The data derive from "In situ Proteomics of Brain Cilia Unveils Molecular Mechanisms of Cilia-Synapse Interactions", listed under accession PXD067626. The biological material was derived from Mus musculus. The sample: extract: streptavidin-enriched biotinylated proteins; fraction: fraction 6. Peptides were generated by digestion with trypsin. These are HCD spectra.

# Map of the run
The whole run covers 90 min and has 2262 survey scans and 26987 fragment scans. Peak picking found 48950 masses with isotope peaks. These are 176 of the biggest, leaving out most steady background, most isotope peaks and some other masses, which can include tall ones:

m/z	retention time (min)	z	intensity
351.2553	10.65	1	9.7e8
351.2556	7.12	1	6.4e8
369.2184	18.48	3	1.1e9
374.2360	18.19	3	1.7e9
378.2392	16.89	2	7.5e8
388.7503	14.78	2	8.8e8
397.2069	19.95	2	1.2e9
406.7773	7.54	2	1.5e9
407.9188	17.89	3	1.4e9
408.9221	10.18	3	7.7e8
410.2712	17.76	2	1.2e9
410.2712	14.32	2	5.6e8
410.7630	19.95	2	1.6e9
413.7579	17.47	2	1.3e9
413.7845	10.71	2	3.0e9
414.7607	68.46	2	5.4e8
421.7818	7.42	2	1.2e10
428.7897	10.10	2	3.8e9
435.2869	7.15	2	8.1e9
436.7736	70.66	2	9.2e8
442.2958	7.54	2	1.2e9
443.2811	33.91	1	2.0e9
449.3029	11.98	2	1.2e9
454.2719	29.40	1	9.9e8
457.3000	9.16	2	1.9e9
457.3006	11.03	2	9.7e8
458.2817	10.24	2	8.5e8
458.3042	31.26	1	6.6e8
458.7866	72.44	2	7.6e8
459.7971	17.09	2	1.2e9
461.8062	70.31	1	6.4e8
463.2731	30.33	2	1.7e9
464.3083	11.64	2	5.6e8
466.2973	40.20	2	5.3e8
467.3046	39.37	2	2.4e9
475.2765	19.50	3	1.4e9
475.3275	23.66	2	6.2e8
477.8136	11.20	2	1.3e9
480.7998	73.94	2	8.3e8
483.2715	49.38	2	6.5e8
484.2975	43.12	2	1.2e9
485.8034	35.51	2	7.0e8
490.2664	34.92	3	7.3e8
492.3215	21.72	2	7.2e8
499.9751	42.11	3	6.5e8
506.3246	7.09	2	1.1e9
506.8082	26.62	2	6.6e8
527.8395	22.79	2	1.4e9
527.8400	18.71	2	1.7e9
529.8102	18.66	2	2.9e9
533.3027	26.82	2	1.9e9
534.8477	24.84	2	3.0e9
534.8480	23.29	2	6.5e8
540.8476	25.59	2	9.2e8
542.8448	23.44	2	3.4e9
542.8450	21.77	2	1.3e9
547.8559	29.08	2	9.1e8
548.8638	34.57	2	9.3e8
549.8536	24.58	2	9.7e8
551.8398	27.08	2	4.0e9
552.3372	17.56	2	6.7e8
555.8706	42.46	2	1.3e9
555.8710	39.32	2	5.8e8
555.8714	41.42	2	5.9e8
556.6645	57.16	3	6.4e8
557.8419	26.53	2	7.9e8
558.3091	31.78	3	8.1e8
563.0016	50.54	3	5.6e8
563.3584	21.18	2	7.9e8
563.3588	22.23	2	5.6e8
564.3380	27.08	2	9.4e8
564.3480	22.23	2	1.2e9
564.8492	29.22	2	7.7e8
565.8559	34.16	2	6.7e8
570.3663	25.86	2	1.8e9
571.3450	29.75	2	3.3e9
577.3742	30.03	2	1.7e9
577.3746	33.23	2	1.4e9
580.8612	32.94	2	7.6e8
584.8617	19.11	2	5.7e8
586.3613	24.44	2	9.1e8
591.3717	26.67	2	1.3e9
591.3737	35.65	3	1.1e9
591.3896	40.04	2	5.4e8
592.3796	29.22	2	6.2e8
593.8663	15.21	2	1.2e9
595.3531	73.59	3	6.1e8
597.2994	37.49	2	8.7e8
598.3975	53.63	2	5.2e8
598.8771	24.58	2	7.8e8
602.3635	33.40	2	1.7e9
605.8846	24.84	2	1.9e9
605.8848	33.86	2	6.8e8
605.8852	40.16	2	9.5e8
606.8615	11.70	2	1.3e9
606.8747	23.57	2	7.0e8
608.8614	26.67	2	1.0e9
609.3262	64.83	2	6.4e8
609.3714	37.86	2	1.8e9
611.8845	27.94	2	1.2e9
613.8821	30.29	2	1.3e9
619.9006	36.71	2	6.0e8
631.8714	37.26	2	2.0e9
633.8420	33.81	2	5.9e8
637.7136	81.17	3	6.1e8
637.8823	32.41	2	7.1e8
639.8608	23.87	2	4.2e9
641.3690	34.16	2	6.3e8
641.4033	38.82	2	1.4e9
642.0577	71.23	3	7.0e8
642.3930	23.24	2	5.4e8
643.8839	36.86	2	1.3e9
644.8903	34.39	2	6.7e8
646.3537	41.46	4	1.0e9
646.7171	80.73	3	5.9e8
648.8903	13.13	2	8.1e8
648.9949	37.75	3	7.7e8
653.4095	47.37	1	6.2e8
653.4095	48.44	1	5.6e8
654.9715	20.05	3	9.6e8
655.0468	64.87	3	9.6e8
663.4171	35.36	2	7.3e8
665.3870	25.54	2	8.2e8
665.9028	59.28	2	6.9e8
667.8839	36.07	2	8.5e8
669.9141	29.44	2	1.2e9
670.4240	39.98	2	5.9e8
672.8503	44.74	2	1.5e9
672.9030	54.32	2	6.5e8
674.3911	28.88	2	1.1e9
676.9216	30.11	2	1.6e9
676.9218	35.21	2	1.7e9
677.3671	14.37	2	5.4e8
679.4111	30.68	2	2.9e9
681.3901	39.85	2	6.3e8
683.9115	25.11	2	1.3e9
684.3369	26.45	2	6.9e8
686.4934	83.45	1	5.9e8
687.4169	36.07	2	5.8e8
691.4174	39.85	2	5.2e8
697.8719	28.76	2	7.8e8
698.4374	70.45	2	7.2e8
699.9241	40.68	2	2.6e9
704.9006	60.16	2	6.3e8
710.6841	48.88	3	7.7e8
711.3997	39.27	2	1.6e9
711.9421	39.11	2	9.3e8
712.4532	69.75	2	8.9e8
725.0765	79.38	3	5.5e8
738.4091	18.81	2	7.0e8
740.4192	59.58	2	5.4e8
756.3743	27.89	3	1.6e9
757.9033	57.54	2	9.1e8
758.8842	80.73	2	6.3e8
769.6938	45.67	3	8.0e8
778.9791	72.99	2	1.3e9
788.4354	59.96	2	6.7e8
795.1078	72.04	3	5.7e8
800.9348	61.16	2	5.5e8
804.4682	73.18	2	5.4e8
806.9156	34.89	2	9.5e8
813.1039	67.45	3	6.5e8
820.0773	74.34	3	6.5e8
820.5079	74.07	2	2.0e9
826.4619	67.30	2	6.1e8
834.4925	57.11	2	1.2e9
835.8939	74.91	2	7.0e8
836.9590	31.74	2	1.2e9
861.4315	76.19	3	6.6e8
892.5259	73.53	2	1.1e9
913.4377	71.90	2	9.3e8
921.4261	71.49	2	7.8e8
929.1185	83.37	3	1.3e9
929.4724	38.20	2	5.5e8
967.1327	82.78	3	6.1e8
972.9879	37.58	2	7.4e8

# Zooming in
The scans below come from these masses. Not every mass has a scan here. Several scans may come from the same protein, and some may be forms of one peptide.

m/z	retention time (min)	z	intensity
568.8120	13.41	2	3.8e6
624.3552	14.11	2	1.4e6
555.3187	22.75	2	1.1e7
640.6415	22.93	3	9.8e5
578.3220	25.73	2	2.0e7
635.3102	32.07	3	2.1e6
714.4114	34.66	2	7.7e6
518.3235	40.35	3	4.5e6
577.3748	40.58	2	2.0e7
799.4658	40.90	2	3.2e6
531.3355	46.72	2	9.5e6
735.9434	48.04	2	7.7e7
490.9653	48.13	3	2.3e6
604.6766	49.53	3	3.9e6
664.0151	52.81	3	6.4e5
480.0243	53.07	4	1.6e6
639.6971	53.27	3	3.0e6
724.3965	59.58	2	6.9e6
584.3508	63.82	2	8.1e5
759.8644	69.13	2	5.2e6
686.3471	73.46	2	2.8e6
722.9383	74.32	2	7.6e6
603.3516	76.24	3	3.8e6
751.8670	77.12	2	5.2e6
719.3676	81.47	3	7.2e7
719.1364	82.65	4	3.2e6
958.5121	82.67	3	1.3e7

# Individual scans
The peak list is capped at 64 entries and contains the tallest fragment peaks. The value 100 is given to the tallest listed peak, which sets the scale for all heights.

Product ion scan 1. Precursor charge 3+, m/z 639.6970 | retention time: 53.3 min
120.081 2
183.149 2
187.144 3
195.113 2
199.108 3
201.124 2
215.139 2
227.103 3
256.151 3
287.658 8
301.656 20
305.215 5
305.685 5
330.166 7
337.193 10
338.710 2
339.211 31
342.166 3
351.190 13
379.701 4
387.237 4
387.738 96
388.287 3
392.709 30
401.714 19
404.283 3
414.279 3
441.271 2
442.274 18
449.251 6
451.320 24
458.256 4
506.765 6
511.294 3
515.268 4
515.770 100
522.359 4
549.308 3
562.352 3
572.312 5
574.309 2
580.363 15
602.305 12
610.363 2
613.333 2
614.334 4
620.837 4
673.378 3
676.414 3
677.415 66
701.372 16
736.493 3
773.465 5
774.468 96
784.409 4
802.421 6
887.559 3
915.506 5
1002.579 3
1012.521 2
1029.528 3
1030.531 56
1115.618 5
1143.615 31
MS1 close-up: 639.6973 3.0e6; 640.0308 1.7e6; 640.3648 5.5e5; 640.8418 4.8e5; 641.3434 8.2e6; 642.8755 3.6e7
Call: [+304.2071]-HC[+57.0215]VTLDLPPEK[+304.2071], 0.99
Source protein: Leucine-rich PPR motif-containing protein, mitochondrial (Lrpprc, Q6PB66)
Interpreted peaks: b6(2+) at 515.77; y4(2+) at 387.74; y4 at 774.47; y3 at 677.42; b6 at 1030.53; y3(2+) at 339.21; b7 at 1143.62; b4-H2O(2+) at 392.71; y1 at 451.32; b2(2+) at 301.66; b4(2+) at 401.71; b1 at 442.27; b3 at 701.37; y2 at 580.36; b3(2+) at 351.19; b2 at 602.31; internal-TLD at 330.17; b6-H2O(2+) at 506.77; b4 at 802.42; b5-H2O(2+) at 449.25; b5 at 915.51; cleaved tag at 305.22; a7 at 1115.62; b7(2+) at 572.31; b8(2+) at 620.84; b4-H2O at 784.41; b5(2+) at 458.26; a3 at 673.38; y6 at 1002.58; y5 at 887.56; y2-H2O at 562.35; a1 at 414.28; internal-PE-CO at 199.11; internal-PE at 227.10; internal-TL-CO at 187.14; a2 at 574.31; internal-PP at 195.11; internal-TL at 215.14; internal-VT at 201.12; b6-H2O at 1012.52

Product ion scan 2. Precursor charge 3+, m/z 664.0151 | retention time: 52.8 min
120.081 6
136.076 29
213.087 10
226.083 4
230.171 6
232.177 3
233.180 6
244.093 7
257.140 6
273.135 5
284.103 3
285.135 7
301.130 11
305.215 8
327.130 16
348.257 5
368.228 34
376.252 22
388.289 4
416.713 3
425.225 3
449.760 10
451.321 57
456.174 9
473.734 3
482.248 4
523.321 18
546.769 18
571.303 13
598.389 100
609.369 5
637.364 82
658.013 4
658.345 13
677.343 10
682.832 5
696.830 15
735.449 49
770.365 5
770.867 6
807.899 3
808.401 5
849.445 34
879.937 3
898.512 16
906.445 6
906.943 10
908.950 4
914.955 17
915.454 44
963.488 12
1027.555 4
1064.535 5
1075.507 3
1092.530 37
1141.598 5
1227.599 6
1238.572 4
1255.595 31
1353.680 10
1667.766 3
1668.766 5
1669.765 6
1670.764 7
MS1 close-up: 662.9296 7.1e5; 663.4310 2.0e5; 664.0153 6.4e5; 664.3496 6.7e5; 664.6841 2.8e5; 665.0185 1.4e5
Call: [+304.2071]-AFNPDNEYHFK[+304.2071], 0.99
Source protein: Ubiquitin carboxyl-terminal hydrolase 24 (Usp24, B1AY13)
Interpreted peaks: y2 at 598.39; b3 at 637.36; y1 at 451.32; y3 at 735.45; b7 at 1092.53; y3(2+) at 368.23; b5 at 849.45; b8 at 1255.60; immonium Y at 136.08; b1 at 376.25; b2 at 523.32; y4 at 898.51; internal-NPD at 327.13; b9(2+) at 696.83; y6(2+) at 571.30; precursor-NH3(3+) at 658.35; b6 at 963.49; internal-YH at 301.13; internal-PD at 213.09; y4(2+) at 449.76; y8(2+) at 677.34; y8 at 1353.68; internal-PDNE at 456.17; cleaved tag at 305.22; internal-HF at 285.14; internal-NE at 244.09; b10(2+) M+1 at 770.87; a8 at 1227.60; immonium F at 120.08; internal-HF-CO at 257.14; a3 at 609.37; y6 at 1141.60; internal-YH-CO at 273.14; a7 at 1064.54; y10(2+) M+1 at 808.40; b10(2+) at 770.37; a1 at 348.26; b8-NH3 at 1238.57; precursor-H2O(3+) at 658.01; y5 at 1027.56; internal-NE-H2O at 226.08; b7-NH3 at 1075.51; y10(2+) at 807.90

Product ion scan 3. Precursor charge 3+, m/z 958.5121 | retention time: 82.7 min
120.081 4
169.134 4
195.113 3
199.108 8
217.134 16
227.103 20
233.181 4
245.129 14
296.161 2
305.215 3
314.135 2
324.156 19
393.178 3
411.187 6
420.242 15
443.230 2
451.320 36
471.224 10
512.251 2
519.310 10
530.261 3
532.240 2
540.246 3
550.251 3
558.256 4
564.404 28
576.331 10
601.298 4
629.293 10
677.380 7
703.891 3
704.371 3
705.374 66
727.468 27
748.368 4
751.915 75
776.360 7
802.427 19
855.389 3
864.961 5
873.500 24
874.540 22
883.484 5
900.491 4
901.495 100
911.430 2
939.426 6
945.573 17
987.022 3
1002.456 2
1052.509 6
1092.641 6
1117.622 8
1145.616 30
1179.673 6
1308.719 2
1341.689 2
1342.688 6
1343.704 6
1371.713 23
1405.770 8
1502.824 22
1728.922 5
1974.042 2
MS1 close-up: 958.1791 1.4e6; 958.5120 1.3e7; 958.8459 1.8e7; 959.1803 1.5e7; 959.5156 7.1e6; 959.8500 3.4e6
Call: [+304.2071]-DVGEPVPFPEPPESFAFYIK[+304.2071], 0.99
Source protein: Leucine-rich PPR motif-containing protein, mitochondrial (Lrpprc, Q6PB66)
Interpreted peaks: b6 at 901.50; y10(2+) at 751.92; b4 at 705.37; y1 at 451.32; b8 at 1145.62; y2 at 564.40; y3 at 727.47; a6 at 873.50; b10 at 1371.71; y10 at 1502.82; y4 at 874.54; internal-EP at 227.10; b5 at 802.43; internal-PEP at 324.16; y5 at 945.57; internal-PF-CO at 217.13; b1 at 420.24; internal-PF at 245.13; internal-PFPE at 471.22; b2 at 519.31; internal-PPESFA at 629.29; b3 at 576.33; a8 at 1117.62; internal-EP-CO at 199.11; y9 at 1405.77; a4 at 677.38; internal-PPES at 411.19; y6 at 1092.64; y7 at 1179.67; y12 at 1728.92; y12(2+) at 864.96; b6-H2O at 883.48; internal-PPESF at 558.26; immonium F at 120.08; internal-PP at 195.11; y14(2+) at 987.02; internal-PEPPE at 550.25; cleaved tag at 305.22; internal-PESFA at 532.24; internal-PES at 314.14; y8 at 1308.72

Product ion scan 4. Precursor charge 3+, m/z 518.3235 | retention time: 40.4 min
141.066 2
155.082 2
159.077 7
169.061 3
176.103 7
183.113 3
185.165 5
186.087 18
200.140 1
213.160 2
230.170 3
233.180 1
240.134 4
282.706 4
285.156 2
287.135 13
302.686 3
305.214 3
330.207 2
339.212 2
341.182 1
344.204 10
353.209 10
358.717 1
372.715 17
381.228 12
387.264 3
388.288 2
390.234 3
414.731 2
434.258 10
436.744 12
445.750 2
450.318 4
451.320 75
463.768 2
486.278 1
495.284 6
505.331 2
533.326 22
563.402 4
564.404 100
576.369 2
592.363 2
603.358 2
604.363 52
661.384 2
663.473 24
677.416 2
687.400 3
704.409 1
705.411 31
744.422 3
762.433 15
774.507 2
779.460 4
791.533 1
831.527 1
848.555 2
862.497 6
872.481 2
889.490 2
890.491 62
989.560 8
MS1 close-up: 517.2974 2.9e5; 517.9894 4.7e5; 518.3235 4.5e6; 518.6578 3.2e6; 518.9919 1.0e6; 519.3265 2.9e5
Call: [+304.2071]-EVATGQVLK[+304.2071], 0.99
Source protein: Astrotactin-1 (Astn1, Q61137)
Interpreted peaks: y2 at 564.40; y1 at 451.32; b6 at 890.49; b3 at 604.36; b4 at 705.41; y3 at 663.47; b2 at 533.33; internal-GQ at 186.09; b5 at 762.43; internal-TGQ at 287.14; b1 at 434.26; b7 at 989.56; internal-TG at 159.08; a6 at 862.50; internal-VL-CO at 185.17; y2(2+) at 282.71; b4-H2O at 687.40; b5-H2O at 744.42; cleaved tag at 305.21; internal-TG-H2O at 141.07; a3 at 576.37; internal-GQV at 285.16; y5 at 848.56; internal-VL at 213.16; y4-NH3 at 774.51; a4 at 677.42; b6-H2O at 872.48; a2 at 505.33; y5-NH3 at 831.53; y4 at 791.53

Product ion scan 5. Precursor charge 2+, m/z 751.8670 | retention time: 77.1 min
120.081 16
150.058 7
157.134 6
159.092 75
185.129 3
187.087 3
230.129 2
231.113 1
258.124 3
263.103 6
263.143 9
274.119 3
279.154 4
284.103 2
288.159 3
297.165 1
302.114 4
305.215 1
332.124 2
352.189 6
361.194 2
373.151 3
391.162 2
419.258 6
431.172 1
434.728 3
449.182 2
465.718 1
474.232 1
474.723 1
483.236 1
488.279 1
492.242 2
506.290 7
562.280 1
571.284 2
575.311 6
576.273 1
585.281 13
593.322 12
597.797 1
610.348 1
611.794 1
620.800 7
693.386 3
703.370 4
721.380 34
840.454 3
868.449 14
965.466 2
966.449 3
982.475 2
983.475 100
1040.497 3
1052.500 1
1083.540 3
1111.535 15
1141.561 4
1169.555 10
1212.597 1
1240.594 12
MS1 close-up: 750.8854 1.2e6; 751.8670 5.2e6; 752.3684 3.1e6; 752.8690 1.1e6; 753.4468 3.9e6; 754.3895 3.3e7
Call: [+304.2071]-NSSQFDWALM, 0.99
Source protein: Leucine-rich PPR motif-containing protein, mitochondrial (Lrpprc, Q6PB66)
Interpreted peaks: b6 at 983.48; immonium W at 159.09; b4 at 721.38; immonium F at 120.08; b5 at 868.45; b8 at 1240.59; b3 at 593.32; b7 at 1169.56; y2 at 263.14; b2 at 506.29; y1 at 150.06; b1 at 419.26; internal-AL-CO at 157.13; internal-FD at 263.10; b3-H2O at 575.31; a7 at 1141.56; b4-H2O at 703.37; internal-DW at 302.11; internal-DW-CO at 274.12; b6-NH3 at 966.45; internal-WA at 258.12; internal-DWA at 373.15; internal-AL at 185.13; a5 at 840.45; a4 at 693.39; internal-QFD at 391.16; b6-H2O at 965.47; internal-WA-CO at 230.13; internal-FDW at 449.18; a8 at 1212.60; b2-H2O at 488.28; cleaved tag at 305.22

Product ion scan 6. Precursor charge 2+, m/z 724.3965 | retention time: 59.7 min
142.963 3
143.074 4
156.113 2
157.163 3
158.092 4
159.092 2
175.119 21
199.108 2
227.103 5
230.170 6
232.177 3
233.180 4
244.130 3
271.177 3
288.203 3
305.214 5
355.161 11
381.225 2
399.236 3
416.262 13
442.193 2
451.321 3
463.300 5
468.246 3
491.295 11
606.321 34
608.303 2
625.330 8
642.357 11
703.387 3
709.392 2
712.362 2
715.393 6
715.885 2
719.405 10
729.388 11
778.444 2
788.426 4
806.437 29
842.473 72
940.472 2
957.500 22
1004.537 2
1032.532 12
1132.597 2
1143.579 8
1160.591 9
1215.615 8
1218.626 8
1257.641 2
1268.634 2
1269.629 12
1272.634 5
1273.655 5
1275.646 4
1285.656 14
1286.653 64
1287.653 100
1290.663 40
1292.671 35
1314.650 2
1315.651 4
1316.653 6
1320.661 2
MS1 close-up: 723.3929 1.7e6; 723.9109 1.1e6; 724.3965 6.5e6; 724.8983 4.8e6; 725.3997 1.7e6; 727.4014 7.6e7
Call: [+304.2071]-WDLSPEQIR, 0.99
Source protein: Neurolysin, mitochondrial (Nln, Q91YP2)
Interpreted peaks: y7 at 842.47; b2 at 606.32; b4 at 806.44; y8 at 957.50; y1 at 175.12; y3 at 416.26; b6 at 1032.53; y5 at 642.36; y6 at 729.39; b1 at 491.30; internal-PEQ at 355.16; b3 at 719.41; b7 at 1160.59; y5-NH3 at 625.33; precursor-H2O(2+) at 715.39; cleaved tag at 305.21; a1 at 463.30; internal-PE at 227.10; b4-H2O at 788.43; y1-NH3 at 158.09; y2-NH3 at 271.18; internal-PEQI at 468.25; y2 at 288.20; y3-NH3 at 399.24; a6 at 1004.54; internal-PE-CO at 199.11; y8-NH3 at 940.47; immonium W at 159.09; precursor-NH3(2+) at 715.89; a4 at 778.44; y6-NH3 at 712.36; a7 at 1132.60; internal-SPEQ at 442.19

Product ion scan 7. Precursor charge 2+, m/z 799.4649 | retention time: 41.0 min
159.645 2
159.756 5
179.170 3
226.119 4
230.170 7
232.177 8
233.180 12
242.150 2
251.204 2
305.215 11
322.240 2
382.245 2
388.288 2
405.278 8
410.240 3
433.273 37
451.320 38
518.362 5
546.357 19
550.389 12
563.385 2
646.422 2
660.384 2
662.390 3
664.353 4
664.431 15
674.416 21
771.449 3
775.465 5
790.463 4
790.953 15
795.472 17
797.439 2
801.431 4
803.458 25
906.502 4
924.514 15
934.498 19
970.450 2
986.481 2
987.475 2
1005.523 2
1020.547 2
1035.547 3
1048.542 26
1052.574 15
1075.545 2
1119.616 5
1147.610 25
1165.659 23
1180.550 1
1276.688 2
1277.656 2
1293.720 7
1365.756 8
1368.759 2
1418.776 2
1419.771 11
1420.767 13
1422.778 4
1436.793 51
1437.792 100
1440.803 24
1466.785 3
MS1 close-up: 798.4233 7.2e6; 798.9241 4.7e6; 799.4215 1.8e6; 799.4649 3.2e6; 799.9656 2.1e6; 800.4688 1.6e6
Call: [+304.2071]-QLQEMNVK[+304.2071], 0.99
Source protein: Leucine-rich PPR motif-containing protein, mitochondrial (Lrpprc, Q6PB66)
Interpreted peaks: y1 at 451.32; b1 at 433.27; b6 at 1048.54; b7 at 1147.61; b4 at 803.46; y7 at 1165.66; b3 at 674.42; b5 at 934.50; b2 at 546.36; y4 at 795.47; y3 at 664.43; precursor-NH3(2+) at 790.95; y6 at 1052.57; y5 at 924.51; y2 at 550.39; cleaved tag at 305.22; a1 at 405.28; a4 at 775.47; a2 at 518.36; a7 at 1119.62; y5-H2O at 906.50; precursor-H2O(2+) at 790.46; y6-NH3 at 1035.55; a3 at 646.42; a6 at 1020.55; internal-LQ at 242.15

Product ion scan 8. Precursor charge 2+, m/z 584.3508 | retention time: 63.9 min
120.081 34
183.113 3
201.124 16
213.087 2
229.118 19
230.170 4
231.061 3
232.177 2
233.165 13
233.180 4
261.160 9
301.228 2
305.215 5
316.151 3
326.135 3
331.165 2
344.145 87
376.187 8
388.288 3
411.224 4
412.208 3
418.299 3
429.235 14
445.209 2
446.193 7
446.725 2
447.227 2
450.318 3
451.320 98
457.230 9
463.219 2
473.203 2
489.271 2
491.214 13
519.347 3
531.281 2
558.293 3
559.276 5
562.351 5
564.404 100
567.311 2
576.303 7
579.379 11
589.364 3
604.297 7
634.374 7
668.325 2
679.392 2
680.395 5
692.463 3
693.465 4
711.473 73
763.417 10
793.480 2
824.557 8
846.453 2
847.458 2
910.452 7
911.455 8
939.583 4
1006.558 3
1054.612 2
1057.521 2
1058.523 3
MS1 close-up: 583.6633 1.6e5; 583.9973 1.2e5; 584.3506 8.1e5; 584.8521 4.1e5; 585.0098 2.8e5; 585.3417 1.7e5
Call: LDDLFLK[+304.2071], 0.99
Source protein: Leucine-rich PPR motif-containing protein, mitochondrial (Lrpprc, Q6PB66)
Interpreted peaks: y2 at 564.40; y1 at 451.32; b3 at 344.15; y3 at 711.47; immonium F at 120.08; b2 at 229.12; a2 at 201.12; a4 at 429.24; internal-LF-CO at 233.17; internal-DDLF at 491.21; internal-LF at 261.16; b4 at 457.23; internal-DLF at 376.19; y4 at 824.56; a5 at 576.30; b5 at 604.30; cleaved tag at 305.22; y5 at 939.58; y3-H2O at 693.47; b3-H2O at 326.14; internal-DD at 231.06; a3 at 316.15; y6 at 1054.61; internal-DLFL at 489.27

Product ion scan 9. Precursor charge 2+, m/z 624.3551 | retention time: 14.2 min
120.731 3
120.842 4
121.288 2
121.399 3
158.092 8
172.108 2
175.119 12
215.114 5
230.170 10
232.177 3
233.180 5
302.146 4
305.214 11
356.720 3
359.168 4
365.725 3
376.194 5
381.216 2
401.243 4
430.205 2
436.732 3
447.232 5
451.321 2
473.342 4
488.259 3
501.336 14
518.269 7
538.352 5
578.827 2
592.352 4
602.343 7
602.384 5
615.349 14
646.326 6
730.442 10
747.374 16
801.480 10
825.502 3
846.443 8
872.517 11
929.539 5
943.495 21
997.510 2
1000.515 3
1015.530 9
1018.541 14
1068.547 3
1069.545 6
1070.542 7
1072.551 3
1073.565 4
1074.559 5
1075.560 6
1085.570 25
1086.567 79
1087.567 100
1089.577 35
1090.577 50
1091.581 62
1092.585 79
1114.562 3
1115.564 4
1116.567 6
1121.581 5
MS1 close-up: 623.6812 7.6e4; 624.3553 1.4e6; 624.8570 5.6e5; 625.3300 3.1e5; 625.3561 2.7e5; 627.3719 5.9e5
Call: [+304.2071]-PVTQAAGSGR, 0.99
Source protein: Phosphatidylinositol 4,5-bisphosphate 5-phosphatase A (Inpp5j, P59644)
Interpreted peaks: y8 at 747.37; b2 at 501.34; precursor-H2O(2+) at 615.35; y1 at 175.12; cleaved tag at 305.21; b6 at 872.52; b5 at 801.48; b4 at 730.44; y9 at 846.44; y1-NH3 at 158.09; y6 at 518.27; y7 at 646.33; b7 at 929.54; b3 at 602.38; y5 at 447.23; y2-NH3 at 215.11; y4 at 376.19; y4-NH3 at 359.17; a2 at 473.34; y3-NH3 at 302.15; y5-NH3 at 430.21

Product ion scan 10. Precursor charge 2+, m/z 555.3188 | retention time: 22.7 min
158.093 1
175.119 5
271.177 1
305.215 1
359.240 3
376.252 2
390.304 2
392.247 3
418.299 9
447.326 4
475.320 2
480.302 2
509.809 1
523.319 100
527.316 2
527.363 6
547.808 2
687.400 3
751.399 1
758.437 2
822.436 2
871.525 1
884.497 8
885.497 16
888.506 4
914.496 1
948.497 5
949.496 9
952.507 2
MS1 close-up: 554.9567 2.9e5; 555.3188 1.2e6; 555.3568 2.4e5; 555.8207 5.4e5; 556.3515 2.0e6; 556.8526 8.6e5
Call: [+304.2071]-AVM[+15.9949]EALR, 0.90
Source protein: Leucine-rich PPR motif-containing protein, mitochondrial (Lrpprc, Q6PB66)
Interpreted peaks: precursor-CH4SO(2+) at 523.32; y1 at 175.12; a2 at 447.33; y3 at 359.24; b4-CH4SO at 687.40; b5-CH4SO at 758.44; b5 at 822.44; b1 at 376.25; b2 at 475.32; cleaved tag at 305.22; b4 at 751.40; y2-NH3 at 271.18; b6-CH4SO at 871.53; y1-NH3 at 158.09

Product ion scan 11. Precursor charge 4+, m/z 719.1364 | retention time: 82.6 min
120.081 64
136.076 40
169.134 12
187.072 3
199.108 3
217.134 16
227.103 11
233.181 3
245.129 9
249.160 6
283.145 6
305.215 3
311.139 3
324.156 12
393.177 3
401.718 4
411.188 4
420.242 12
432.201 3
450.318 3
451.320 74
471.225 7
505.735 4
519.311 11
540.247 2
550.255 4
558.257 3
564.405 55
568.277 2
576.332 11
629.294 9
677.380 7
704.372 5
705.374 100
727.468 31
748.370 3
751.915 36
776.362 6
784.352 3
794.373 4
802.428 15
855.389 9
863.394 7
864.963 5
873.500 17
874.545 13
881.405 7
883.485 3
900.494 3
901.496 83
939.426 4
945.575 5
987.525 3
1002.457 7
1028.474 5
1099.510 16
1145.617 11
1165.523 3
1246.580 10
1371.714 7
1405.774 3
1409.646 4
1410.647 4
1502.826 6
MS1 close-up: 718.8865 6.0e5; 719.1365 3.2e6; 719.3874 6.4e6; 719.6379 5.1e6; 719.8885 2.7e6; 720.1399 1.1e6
Same neutral mass as scan 3, in a different charge state and at about the same time. The peaks in common include scan 3's y2, y3, y4, y5, y9, y10, y10(2+) and y12(2+).
Call: [+304.2071]-DVGEPVPFPEPPESFAFYIK[+304.2071], 0.99
Source protein: Leucine-rich PPR motif-containing protein, mitochondrial (Lrpprc, Q6PB66)
Interpreted peaks: b4 at 705.37; b6 at 901.50; y1 at 451.32; immonium F at 120.08; y2 at 564.41; immonium Y at 136.08; y10(2+) at 751.92; y3 at 727.47; a6 at 873.50; internal-PF-CO at 217.13; b5 at 802.43; y4 at 874.55; internal-PEP at 324.16; b1 at 420.24; b3 at 576.33; b2 at 519.31; b8 at 1145.62; internal-EP at 227.10; internal-PF at 245.13; internal-PPESFA at 629.29; internal-PFPE at 471.23; a4 at 677.38; b10 at 1371.71; internal-FY-CO at 283.15; y10 at 1502.83; y5 at 945.58; y12(2+) at 864.96; internal-PEPPE at 550.26; internal-PPES at 411.19; cleaved tag at 305.22; internal-GE at 187.07; internal-PPESF at 558.26; internal-EP-CO at 199.11; b6-H2O at 883.49; internal-FY at 311.14; y9 at 1405.77; internal-PFPEP at 568.28

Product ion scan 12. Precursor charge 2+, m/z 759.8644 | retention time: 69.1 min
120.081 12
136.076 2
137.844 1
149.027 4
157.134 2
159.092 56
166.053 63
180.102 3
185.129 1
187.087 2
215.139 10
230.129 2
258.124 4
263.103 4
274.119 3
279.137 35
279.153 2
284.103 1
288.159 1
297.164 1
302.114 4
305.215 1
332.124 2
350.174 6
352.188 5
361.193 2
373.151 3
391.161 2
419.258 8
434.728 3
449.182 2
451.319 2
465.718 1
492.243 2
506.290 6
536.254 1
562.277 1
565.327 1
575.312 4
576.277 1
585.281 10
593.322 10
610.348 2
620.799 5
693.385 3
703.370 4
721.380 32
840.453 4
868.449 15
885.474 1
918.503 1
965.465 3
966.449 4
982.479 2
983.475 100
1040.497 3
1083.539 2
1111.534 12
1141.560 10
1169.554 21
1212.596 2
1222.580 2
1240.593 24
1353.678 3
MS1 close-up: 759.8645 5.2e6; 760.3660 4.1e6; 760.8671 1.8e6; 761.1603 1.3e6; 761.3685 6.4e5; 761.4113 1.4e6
Compared with scan 5, the neutral mass is about 15.99 Da heavier. The peaks in common include that scan's b1, b2, b3, b4, b5, b6, b7 and b8. Shifted by that mass: that scan's y1 to 166.05, y2 to 279.14.
Call: [+304.2071]-NSSQFDWALM[+15.9949], 0.99
Source protein: Leucine-rich PPR motif-containing protein, mitochondrial (Lrpprc, Q6PB66)
Interpreted peaks: b6 at 983.48; y1 at 166.05; immonium W at 159.09; y2 at 279.14; b4 at 721.38; b8 at 1240.59; b7 at 1169.55; b5 at 868.45; immonium F at 120.08; b3 at 593.32; y2-CH4SO at 215.14; a7 at 1141.56; b1 at 419.26; b2 at 506.29; y3 at 350.17; b3-H2O at 575.31; internal-FD at 263.10; a5 at 840.45; internal-WA at 258.12; internal-DW at 302.11; b4-H2O at 703.37; b6-NH3 at 966.45; a4 at 693.39; internal-DW-CO at 274.12; b9 at 1353.68; internal-DWA at 373.15; b6-H2O at 965.47; internal-QFD at 391.16; b8-H2O at 1222.58; internal-AL-CO at 157.13; internal-FDW at 449.18; internal-WA-CO at 230.13; a8 at 1212.60; cleaved tag at 305.22; y4 at 536.25; internal-AL at 185.13; a3 at 565.33

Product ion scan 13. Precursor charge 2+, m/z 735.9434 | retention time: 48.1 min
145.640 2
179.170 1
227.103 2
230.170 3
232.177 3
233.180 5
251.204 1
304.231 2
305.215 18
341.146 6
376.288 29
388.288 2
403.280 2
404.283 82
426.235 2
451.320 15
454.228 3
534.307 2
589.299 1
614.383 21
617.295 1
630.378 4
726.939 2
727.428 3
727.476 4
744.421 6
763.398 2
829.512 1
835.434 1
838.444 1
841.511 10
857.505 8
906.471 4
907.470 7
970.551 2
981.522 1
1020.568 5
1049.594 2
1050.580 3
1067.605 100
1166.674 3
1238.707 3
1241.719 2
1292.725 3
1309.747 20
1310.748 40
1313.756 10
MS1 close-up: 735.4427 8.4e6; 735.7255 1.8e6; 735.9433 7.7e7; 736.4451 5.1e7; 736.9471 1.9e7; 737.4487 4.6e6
Call: [+304.2071]-VPENIYK[+304.2071], 0.99
Source protein: Leucine-rich PPR motif-containing protein, mitochondrial (Lrpprc, Q6PB66)
Interpreted peaks: y6 at 1067.61; b1 at 404.28; a1 at 376.29; y2 at 614.38; cleaved tag at 305.22; y1 at 451.32; y4 at 841.51; b5 at 857.51; b4 at 744.42; internal-PEN at 341.15; b6 at 1020.57; b3 at 630.38; internal-PENI at 454.23; y6-NH3 at 1050.58; precursor-NH3(2+) at 727.43; precursor-H2O(2+) at 726.94; internal-PE at 227.10; y5 at 970.55; y6(2+) at 534.31; y6-H2O at 1049.59; a5 at 829.51; internal-PENIY at 617.30

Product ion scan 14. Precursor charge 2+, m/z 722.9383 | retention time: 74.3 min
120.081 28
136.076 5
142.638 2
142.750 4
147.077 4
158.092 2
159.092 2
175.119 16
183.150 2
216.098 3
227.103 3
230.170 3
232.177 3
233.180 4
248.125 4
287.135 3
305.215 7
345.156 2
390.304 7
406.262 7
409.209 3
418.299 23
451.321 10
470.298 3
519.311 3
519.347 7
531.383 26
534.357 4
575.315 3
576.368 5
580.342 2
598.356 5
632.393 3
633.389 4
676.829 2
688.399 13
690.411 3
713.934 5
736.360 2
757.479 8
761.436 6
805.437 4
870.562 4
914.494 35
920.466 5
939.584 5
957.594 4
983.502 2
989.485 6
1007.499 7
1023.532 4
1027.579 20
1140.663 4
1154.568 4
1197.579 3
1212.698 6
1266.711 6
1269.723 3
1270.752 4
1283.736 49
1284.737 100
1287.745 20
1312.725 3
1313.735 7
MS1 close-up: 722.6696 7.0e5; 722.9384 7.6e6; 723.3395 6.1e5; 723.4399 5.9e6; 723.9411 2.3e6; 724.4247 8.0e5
Call: [+304.2071]-LLPELSLAER, 0.99
Source protein: Leucine-rich PPR motif-containing protein, mitochondrial (Lrpprc, Q6PB66)
Interpreted peaks: y8 at 914.49; b2 at 531.38; b1 at 418.30; y9 at 1027.58; y1 at 175.12; y6 at 688.40; b4 at 757.48; cleaved tag at 305.22; a1 at 390.30; precursor-H2O(2+) at 713.93; b6-H2O at 939.58; b6 at 957.59; b9 at 1270.75; b5 at 870.56; y5 at 575.32; y2-NH3 at 287.14; y1-NH3 at 158.09

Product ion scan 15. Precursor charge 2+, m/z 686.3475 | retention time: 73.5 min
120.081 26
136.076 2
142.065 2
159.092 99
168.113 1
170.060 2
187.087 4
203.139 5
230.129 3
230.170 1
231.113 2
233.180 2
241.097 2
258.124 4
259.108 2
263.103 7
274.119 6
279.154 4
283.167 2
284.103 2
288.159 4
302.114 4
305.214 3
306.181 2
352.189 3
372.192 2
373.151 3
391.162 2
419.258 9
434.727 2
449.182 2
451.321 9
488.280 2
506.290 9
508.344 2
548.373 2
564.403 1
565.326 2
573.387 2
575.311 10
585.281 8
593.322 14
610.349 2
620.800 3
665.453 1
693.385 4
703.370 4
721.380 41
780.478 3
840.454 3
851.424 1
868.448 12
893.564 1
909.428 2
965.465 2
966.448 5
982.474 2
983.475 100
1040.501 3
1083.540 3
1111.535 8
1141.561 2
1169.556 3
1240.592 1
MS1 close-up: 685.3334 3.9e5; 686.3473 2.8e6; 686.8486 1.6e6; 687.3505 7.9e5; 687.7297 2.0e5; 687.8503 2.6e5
Relative to scan 5, this peptide measures about 131.04 Da lighter. The peaks in common include that scan's b1, b2, b3, b4, b5, b6, b7 and b8.
Call: [+304.2071]-NSSQFDWAL, 0.99
Source protein: Leucine-rich PPR motif-containing protein, mitochondrial (Lrpprc, Q6PB66)
Interpreted peaks: b6 at 983.48; immonium W at 159.09; b4 at 721.38; immonium F at 120.08; b3 at 593.32; b5 at 868.45; b3-H2O at 575.31; b1 at 419.26; b2 at 506.29; internal-FD at 263.10; internal-DW-CO at 274.12; y2 at 203.14; b6-NH3 at 966.45; b4-H2O at 703.37; internal-DW at 302.11; a4 at 693.39; internal-WA at 258.12; a5 at 840.45; internal-WA-CO at 230.13; b7 at 1169.56; cleaved tag at 305.21; internal-DWA at 373.15; b2-H2O at 488.28; internal-QFD at 391.16; b6-H2O at 965.47; a7 at 1141.56; internal-FDW at 449.18; a3 at 565.33; b5-NH3 at 851.42; b8 at 1240.59

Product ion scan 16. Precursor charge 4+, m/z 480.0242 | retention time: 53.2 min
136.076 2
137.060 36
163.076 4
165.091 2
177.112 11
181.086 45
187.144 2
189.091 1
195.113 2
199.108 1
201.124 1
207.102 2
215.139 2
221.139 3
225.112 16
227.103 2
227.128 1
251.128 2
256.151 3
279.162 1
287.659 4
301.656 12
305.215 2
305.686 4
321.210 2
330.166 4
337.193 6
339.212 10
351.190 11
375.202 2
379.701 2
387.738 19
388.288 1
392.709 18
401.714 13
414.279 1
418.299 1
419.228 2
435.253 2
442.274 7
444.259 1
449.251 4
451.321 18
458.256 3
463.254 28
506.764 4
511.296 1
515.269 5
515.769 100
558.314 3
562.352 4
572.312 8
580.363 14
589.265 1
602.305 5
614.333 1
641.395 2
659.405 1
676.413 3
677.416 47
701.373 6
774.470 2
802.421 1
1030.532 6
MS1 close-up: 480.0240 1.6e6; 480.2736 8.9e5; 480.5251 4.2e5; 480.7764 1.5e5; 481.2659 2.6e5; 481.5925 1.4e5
Same neutral mass as scan 1, in a different charge state and at about the same time. Recurring here: that scan's b6(2+), b7(2+), y1, y2, y3, y3(2+), y4 and y4(2+).
Call: [+304.2071]-HC[+57.0215]VTLDLPPEK[+304.2071], 0.99
Source protein: Leucine-rich PPR motif-containing protein, mitochondrial (Lrpprc, Q6PB66)
Interpreted peaks: b6(2+) at 515.77; y3 at 677.42; y4(2+) at 387.74; b4-H2O(2+) at 392.71; y1 at 451.32; y2 at 580.36; b4(2+) at 401.71; b2(2+) at 301.66; b3(2+) at 351.19; y3(2+) at 339.21; b7(2+) at 572.31; b1 at 442.27; b3 at 701.37; b6 at 1030.53; b2 at 602.31; internal-TLD at 330.17; y2-H2O at 562.35; b5-H2O(2+) at 449.25; b6-H2O(2+) at 506.76; b5(2+) at 458.26; cleaved tag at 305.22; internal-PP at 195.11; internal-PE at 227.10; internal-TL-CO at 187.14; y4 at 774.47; internal-TL at 215.14; y3-H2O at 659.41; internal-PE-CO at 199.11; internal-VT at 201.12; a1 at 414.28; b4 at 802.42

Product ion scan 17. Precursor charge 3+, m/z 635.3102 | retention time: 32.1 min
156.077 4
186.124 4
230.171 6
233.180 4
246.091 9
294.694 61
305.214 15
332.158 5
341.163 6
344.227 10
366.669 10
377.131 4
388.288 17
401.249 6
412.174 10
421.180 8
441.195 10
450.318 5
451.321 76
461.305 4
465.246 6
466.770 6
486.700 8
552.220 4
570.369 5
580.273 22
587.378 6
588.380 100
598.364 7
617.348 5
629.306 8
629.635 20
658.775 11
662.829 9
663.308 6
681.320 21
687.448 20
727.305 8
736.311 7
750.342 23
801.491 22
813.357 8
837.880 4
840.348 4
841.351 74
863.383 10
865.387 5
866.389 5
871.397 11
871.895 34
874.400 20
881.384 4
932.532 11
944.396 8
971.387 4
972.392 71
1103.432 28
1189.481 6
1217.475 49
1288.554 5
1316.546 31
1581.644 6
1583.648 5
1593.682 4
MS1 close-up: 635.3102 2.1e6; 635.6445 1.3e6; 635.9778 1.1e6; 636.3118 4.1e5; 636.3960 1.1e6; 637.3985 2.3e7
Call: [+304.2071]-C[+57.0215]DTC[+57.0215]MMNVHK[+304.2071], 0.99
Source protein: Protein kinase C beta type (Prkcb, P68404)
Interpreted peaks: y2 at 588.38; y1 at 451.32; b4 at 841.35; b5 at 972.39; y2(2+) at 294.69; b7 at 1217.48; b8 at 1316.55; b6 at 1103.43; b2 at 580.27; y4 at 801.49; b3 at 681.32; precursor-NH3(3+) at 629.64; y3 at 687.45; cleaved tag at 305.21; y5 at 932.53; y3(2+) at 344.23; internal-MN at 246.09; y8(2+) at 662.83; a4 at 813.36; b9(2+) at 727.31; a5 at 944.40; precursor-H2O(3+) at 629.31; y5(2+) at 466.77; y4(2+) at 401.25; b1 at 465.25; a7 at 1189.48; b3-H2O at 663.31; y2-H2O at 570.37; a8 at 1288.55; internal-MMN at 377.13

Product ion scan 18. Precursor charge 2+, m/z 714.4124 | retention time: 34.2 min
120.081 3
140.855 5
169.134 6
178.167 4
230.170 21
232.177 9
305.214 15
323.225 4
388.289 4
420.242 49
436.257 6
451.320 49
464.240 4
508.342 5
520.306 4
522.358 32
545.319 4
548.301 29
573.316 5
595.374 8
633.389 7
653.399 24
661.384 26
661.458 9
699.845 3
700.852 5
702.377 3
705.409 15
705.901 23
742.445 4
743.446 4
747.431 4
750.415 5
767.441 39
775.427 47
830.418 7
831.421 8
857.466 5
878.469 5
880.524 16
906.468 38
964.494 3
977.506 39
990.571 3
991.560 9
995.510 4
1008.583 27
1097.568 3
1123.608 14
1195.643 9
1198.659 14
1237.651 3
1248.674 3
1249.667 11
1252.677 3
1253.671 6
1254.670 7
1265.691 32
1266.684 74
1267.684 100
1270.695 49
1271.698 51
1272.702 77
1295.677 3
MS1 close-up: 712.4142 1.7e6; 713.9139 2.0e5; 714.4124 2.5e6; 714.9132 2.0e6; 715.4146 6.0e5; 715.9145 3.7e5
Call: [+304.2071]-DQLNMAK[+304.2071], 0.99
Source protein: Phosphatidylinositol 4,5-bisphosphate 5-phosphatase A (Inpp5j, P59644)
Interpreted peaks: y1 at 451.32; b1 at 420.24; b4 at 775.43; b6 at 977.51; y4 at 767.44; b5 at 906.47; y2 at 522.36; b2 at 548.30; y6 at 1008.58; b3 at 661.38; y3 at 653.40; precursor-NH3(2+) at 705.90; y5 at 880.52; precursor-H2O(2+) at 705.41; cleaved tag at 305.21; y6-NH3 at 991.56; a3 at 633.39; a5 at 878.47; y4-NH3 at 750.42; a4 at 747.43; a2 at 520.31

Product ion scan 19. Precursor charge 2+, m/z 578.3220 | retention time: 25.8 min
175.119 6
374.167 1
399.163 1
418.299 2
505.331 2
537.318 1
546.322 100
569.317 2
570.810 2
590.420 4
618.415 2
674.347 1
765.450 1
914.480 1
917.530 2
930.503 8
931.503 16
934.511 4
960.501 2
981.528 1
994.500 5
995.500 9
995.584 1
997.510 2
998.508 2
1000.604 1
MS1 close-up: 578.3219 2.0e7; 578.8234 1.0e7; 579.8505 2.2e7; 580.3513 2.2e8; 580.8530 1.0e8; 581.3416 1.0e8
Call: [+304.2071]-LSIM[+15.9949]SER, 0.90
Source protein: Leucine-rich PPR motif-containing protein, mitochondrial (Lrpprc, Q6PB66)
Interpreted peaks: precursor-CH4SO(2+) at 546.32; y1 at 175.12; a3 at 590.42; b3 at 618.42; b1 at 418.30; b2 at 505.33; precursor-H2O(2+) at 569.32; b6-CH4SO at 917.53; y6-CH4SO at 674.35; y3-NH3 at 374.17; b4 at 765.45; b6 at 981.53

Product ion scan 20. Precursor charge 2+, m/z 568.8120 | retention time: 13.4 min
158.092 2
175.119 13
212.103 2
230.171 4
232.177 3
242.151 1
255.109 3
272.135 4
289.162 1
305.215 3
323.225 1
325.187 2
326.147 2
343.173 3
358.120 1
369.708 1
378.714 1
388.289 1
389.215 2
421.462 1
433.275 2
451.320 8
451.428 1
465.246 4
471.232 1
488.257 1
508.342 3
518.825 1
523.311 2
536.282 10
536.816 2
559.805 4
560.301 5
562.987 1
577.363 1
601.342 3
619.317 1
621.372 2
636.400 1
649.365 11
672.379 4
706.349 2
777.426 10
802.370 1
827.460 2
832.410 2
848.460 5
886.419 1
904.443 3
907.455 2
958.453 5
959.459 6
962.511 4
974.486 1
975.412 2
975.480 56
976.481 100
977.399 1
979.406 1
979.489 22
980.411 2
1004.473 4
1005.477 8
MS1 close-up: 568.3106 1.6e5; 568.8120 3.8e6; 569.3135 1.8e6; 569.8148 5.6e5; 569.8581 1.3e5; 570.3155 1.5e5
Call: [+304.2071]-C[+57.0215]ALQANR, 0.99
Source protein: Leucine-rich PPR motif-containing protein, mitochondrial (Lrpprc, Q6PB66)
Interpreted peaks: y1 at 175.12; b3 at 649.37; b4 at 777.43; b2 at 536.28; b5 at 848.46; precursor-NH3(2+) at 560.30; precursor-H2O(2+) at 559.81; y2-NH3 at 272.14; b6 at 962.51; b1 at 465.25; y6 at 672.38; cleaved tag at 305.22; y3-NH3 at 343.17; y5 at 601.34; a3 at 621.37; y1-NH3 at 158.09; y2 at 289.16; y4 at 488.26; y4-NH3 at 471.23

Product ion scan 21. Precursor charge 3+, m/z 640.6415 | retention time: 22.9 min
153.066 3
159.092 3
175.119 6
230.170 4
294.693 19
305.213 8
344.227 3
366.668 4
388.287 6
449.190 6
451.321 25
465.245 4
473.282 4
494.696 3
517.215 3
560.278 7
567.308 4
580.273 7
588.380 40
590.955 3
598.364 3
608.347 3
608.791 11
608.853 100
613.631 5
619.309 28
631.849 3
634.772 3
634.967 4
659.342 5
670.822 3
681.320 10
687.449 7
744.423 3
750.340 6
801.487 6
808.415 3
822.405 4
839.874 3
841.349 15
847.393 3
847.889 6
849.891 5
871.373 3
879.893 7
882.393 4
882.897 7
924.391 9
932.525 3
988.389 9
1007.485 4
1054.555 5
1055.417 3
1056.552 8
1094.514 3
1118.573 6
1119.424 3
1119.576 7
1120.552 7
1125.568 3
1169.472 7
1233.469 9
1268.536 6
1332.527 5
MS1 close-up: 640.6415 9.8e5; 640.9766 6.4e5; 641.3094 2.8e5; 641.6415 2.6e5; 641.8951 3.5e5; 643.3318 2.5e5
Relative to scan 17, this peptide measures about 15.99 Da heavier. Shared peaks include scan 17's b4, y1, y2, y2(2+), y3, y3(2+), y4 and y5. Moved by the same mass, divided by the ion's charge: that scan's b5 to 988.39, b6 to 1119.42, b7 to 1233.47, b8 to 1332.53, y8(2+) to 670.82.
Call: [+304.2071]-C[+57.0215]DTC[+57.0215]M[+15.9949]MNVHK[+304.2071], 0.99
Source protein: Protein kinase C beta type (Prkcb, P68404)
Interpreted peaks: y2 at 588.38; precursor-CH4SO(3+) at 619.31; y1 at 451.32; y2(2+) at 294.69; b4 at 841.35; b3 at 681.32; b5 at 988.39; b5-CH4SO at 924.39; b7 at 1233.47; cleaved tag at 305.21; b2 at 580.27; y3 at 687.45; b7-CH4SO at 1169.47; b8-CH4SO at 1268.54; y4 at 801.49; b8 at 1332.53; precursor-NH3(3+) at 634.97; b1 at 465.25; y5 at 932.53; y3(2+) at 344.23; y8(2+) at 670.82; b6 at 1119.42

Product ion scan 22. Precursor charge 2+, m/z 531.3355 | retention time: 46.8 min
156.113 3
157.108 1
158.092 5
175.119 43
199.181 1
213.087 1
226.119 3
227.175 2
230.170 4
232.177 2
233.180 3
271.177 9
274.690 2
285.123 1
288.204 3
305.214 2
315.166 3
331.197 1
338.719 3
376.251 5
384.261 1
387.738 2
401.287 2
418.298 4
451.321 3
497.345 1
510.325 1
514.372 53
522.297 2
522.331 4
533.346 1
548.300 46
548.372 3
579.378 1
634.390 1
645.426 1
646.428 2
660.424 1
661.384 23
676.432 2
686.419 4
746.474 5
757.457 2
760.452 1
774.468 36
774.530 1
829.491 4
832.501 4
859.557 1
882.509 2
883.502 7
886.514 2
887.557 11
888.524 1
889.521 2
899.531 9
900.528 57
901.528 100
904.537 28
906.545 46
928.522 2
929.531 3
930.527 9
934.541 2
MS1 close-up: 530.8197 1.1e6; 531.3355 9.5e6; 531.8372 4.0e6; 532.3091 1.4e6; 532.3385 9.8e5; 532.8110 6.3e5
Call: [+304.2071]-AGDLLLR, 0.95
Source protein: Ubiquitin carboxyl-terminal hydrolase 24 (Usp24, B1AY13) (or a close relative)
Interpreted peaks: y4 at 514.37; b3 at 548.30; y1 at 175.12; b5 at 774.47; b4 at 661.38; b6 at 887.56; y2-NH3 at 271.18; b1 at 376.25; y1-NH3 at 158.09; a5 at 746.47; y6 at 686.42; precursor-H2O(2+) at 522.33; y2 at 288.20; cleaved tag at 305.21; y3 at 401.29; internal-LL at 227.18; a6 at 859.56; y1-H2O at 157.11; internal-LL-CO at 199.18; y3-NH3 at 384.26; y4-NH3 at 497.35

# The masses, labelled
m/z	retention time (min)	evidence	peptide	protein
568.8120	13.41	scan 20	[+304.2071]-C[+57.0215]ALQANR	Lrpprc
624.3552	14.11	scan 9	[+304.2071]-PVTQAAGSGR	Inpp5j
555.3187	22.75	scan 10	[+304.2071]-AVM[+15.9949]EALR	Lrpprc
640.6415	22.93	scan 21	[+304.2071]-C[+57.0215]DTC[+57.0215]M[+15.9949]MNVHK[+304.2071]	Prkcb
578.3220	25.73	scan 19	[+304.2071]-LSIM[+15.9949]SER	Lrpprc
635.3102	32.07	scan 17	[+304.2071]-C[+57.0215]DTC[+57.0215]MMNVHK[+304.2071]	Prkcb
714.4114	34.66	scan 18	[+304.2071]-DQLNMAK[+304.2071]	Inpp5j
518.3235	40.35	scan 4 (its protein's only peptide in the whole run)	[+304.2071]-EVATGQVLK[+304.2071]	Astn1 (rests on one peptide)
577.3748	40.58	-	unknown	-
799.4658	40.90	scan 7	[+304.2071]-QLQEMNVK[+304.2071]	Lrpprc
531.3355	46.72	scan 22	[+304.2071]-AGDLLLR	Usp24 (or a close relative)
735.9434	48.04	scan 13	[+304.2071]-VPENIYK[+304.2071]	Lrpprc
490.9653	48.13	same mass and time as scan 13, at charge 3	[+304.2071]-VPENIYK[+304.2071]	Lrpprc
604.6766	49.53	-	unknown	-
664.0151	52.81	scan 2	[+304.2071]-AFNPDNEYHFK[+304.2071]	Usp24
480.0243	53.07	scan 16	[+304.2071]-HC[+57.0215]VTLDLPPEK[+304.2071]	Lrpprc
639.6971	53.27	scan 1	[+304.2071]-HC[+57.0215]VTLDLPPEK[+304.2071]	Lrpprc
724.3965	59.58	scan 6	[+304.2071]-WDLSPEQIR	Nln
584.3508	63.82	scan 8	LDDLFLK[+304.2071]	Lrpprc
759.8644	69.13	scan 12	[+304.2071]-NSSQFDWALM[+15.9949]	Lrpprc
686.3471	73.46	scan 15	[+304.2071]-NSSQFDWAL	Lrpprc
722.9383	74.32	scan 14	[+304.2071]-LLPELSLAER	Lrpprc
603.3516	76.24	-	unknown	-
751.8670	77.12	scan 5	[+304.2071]-NSSQFDWALM	Lrpprc
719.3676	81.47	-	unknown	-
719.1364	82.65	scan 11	[+304.2071]-DVGEPVPFPEPPESFAFYIK[+304.2071]	Lrpprc
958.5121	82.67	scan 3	[+304.2071]-DVGEPVPFPEPPESFAFYIK[+304.2071]	Lrpprc

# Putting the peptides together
- Scans 1, 3, 5, 7, 8, 10, 11, 12, 13, 14, 15, 16, 19 and 20: 11 peptides of Leucine-rich PPR motif-containing protein, mitochondrial (Lrpprc, Q6PB66). These scans cover residues 78-87, 132-141, 378-388, 412-418, 424-430, 609-623, 1235-1241, 1349-1355 and 1363-1382 of its 1392 residues.
- Scans 2 and 22: 2 peptides of Ubiquitin carboxyl-terminal hydrolase 24 (Usp24, B1AY13). These scans cover residues 232-242 and 2296-2302 of its 2617 residues. 1 of the peptides could also come from a close relative.
- Scans 9 and 18: 2 peptides of Phosphatidylinositol 4,5-bisphosphate 5-phosphatase A (Inpp5j, P59644). These scans cover residues 374-383 and 629-635 of its 1003 residues.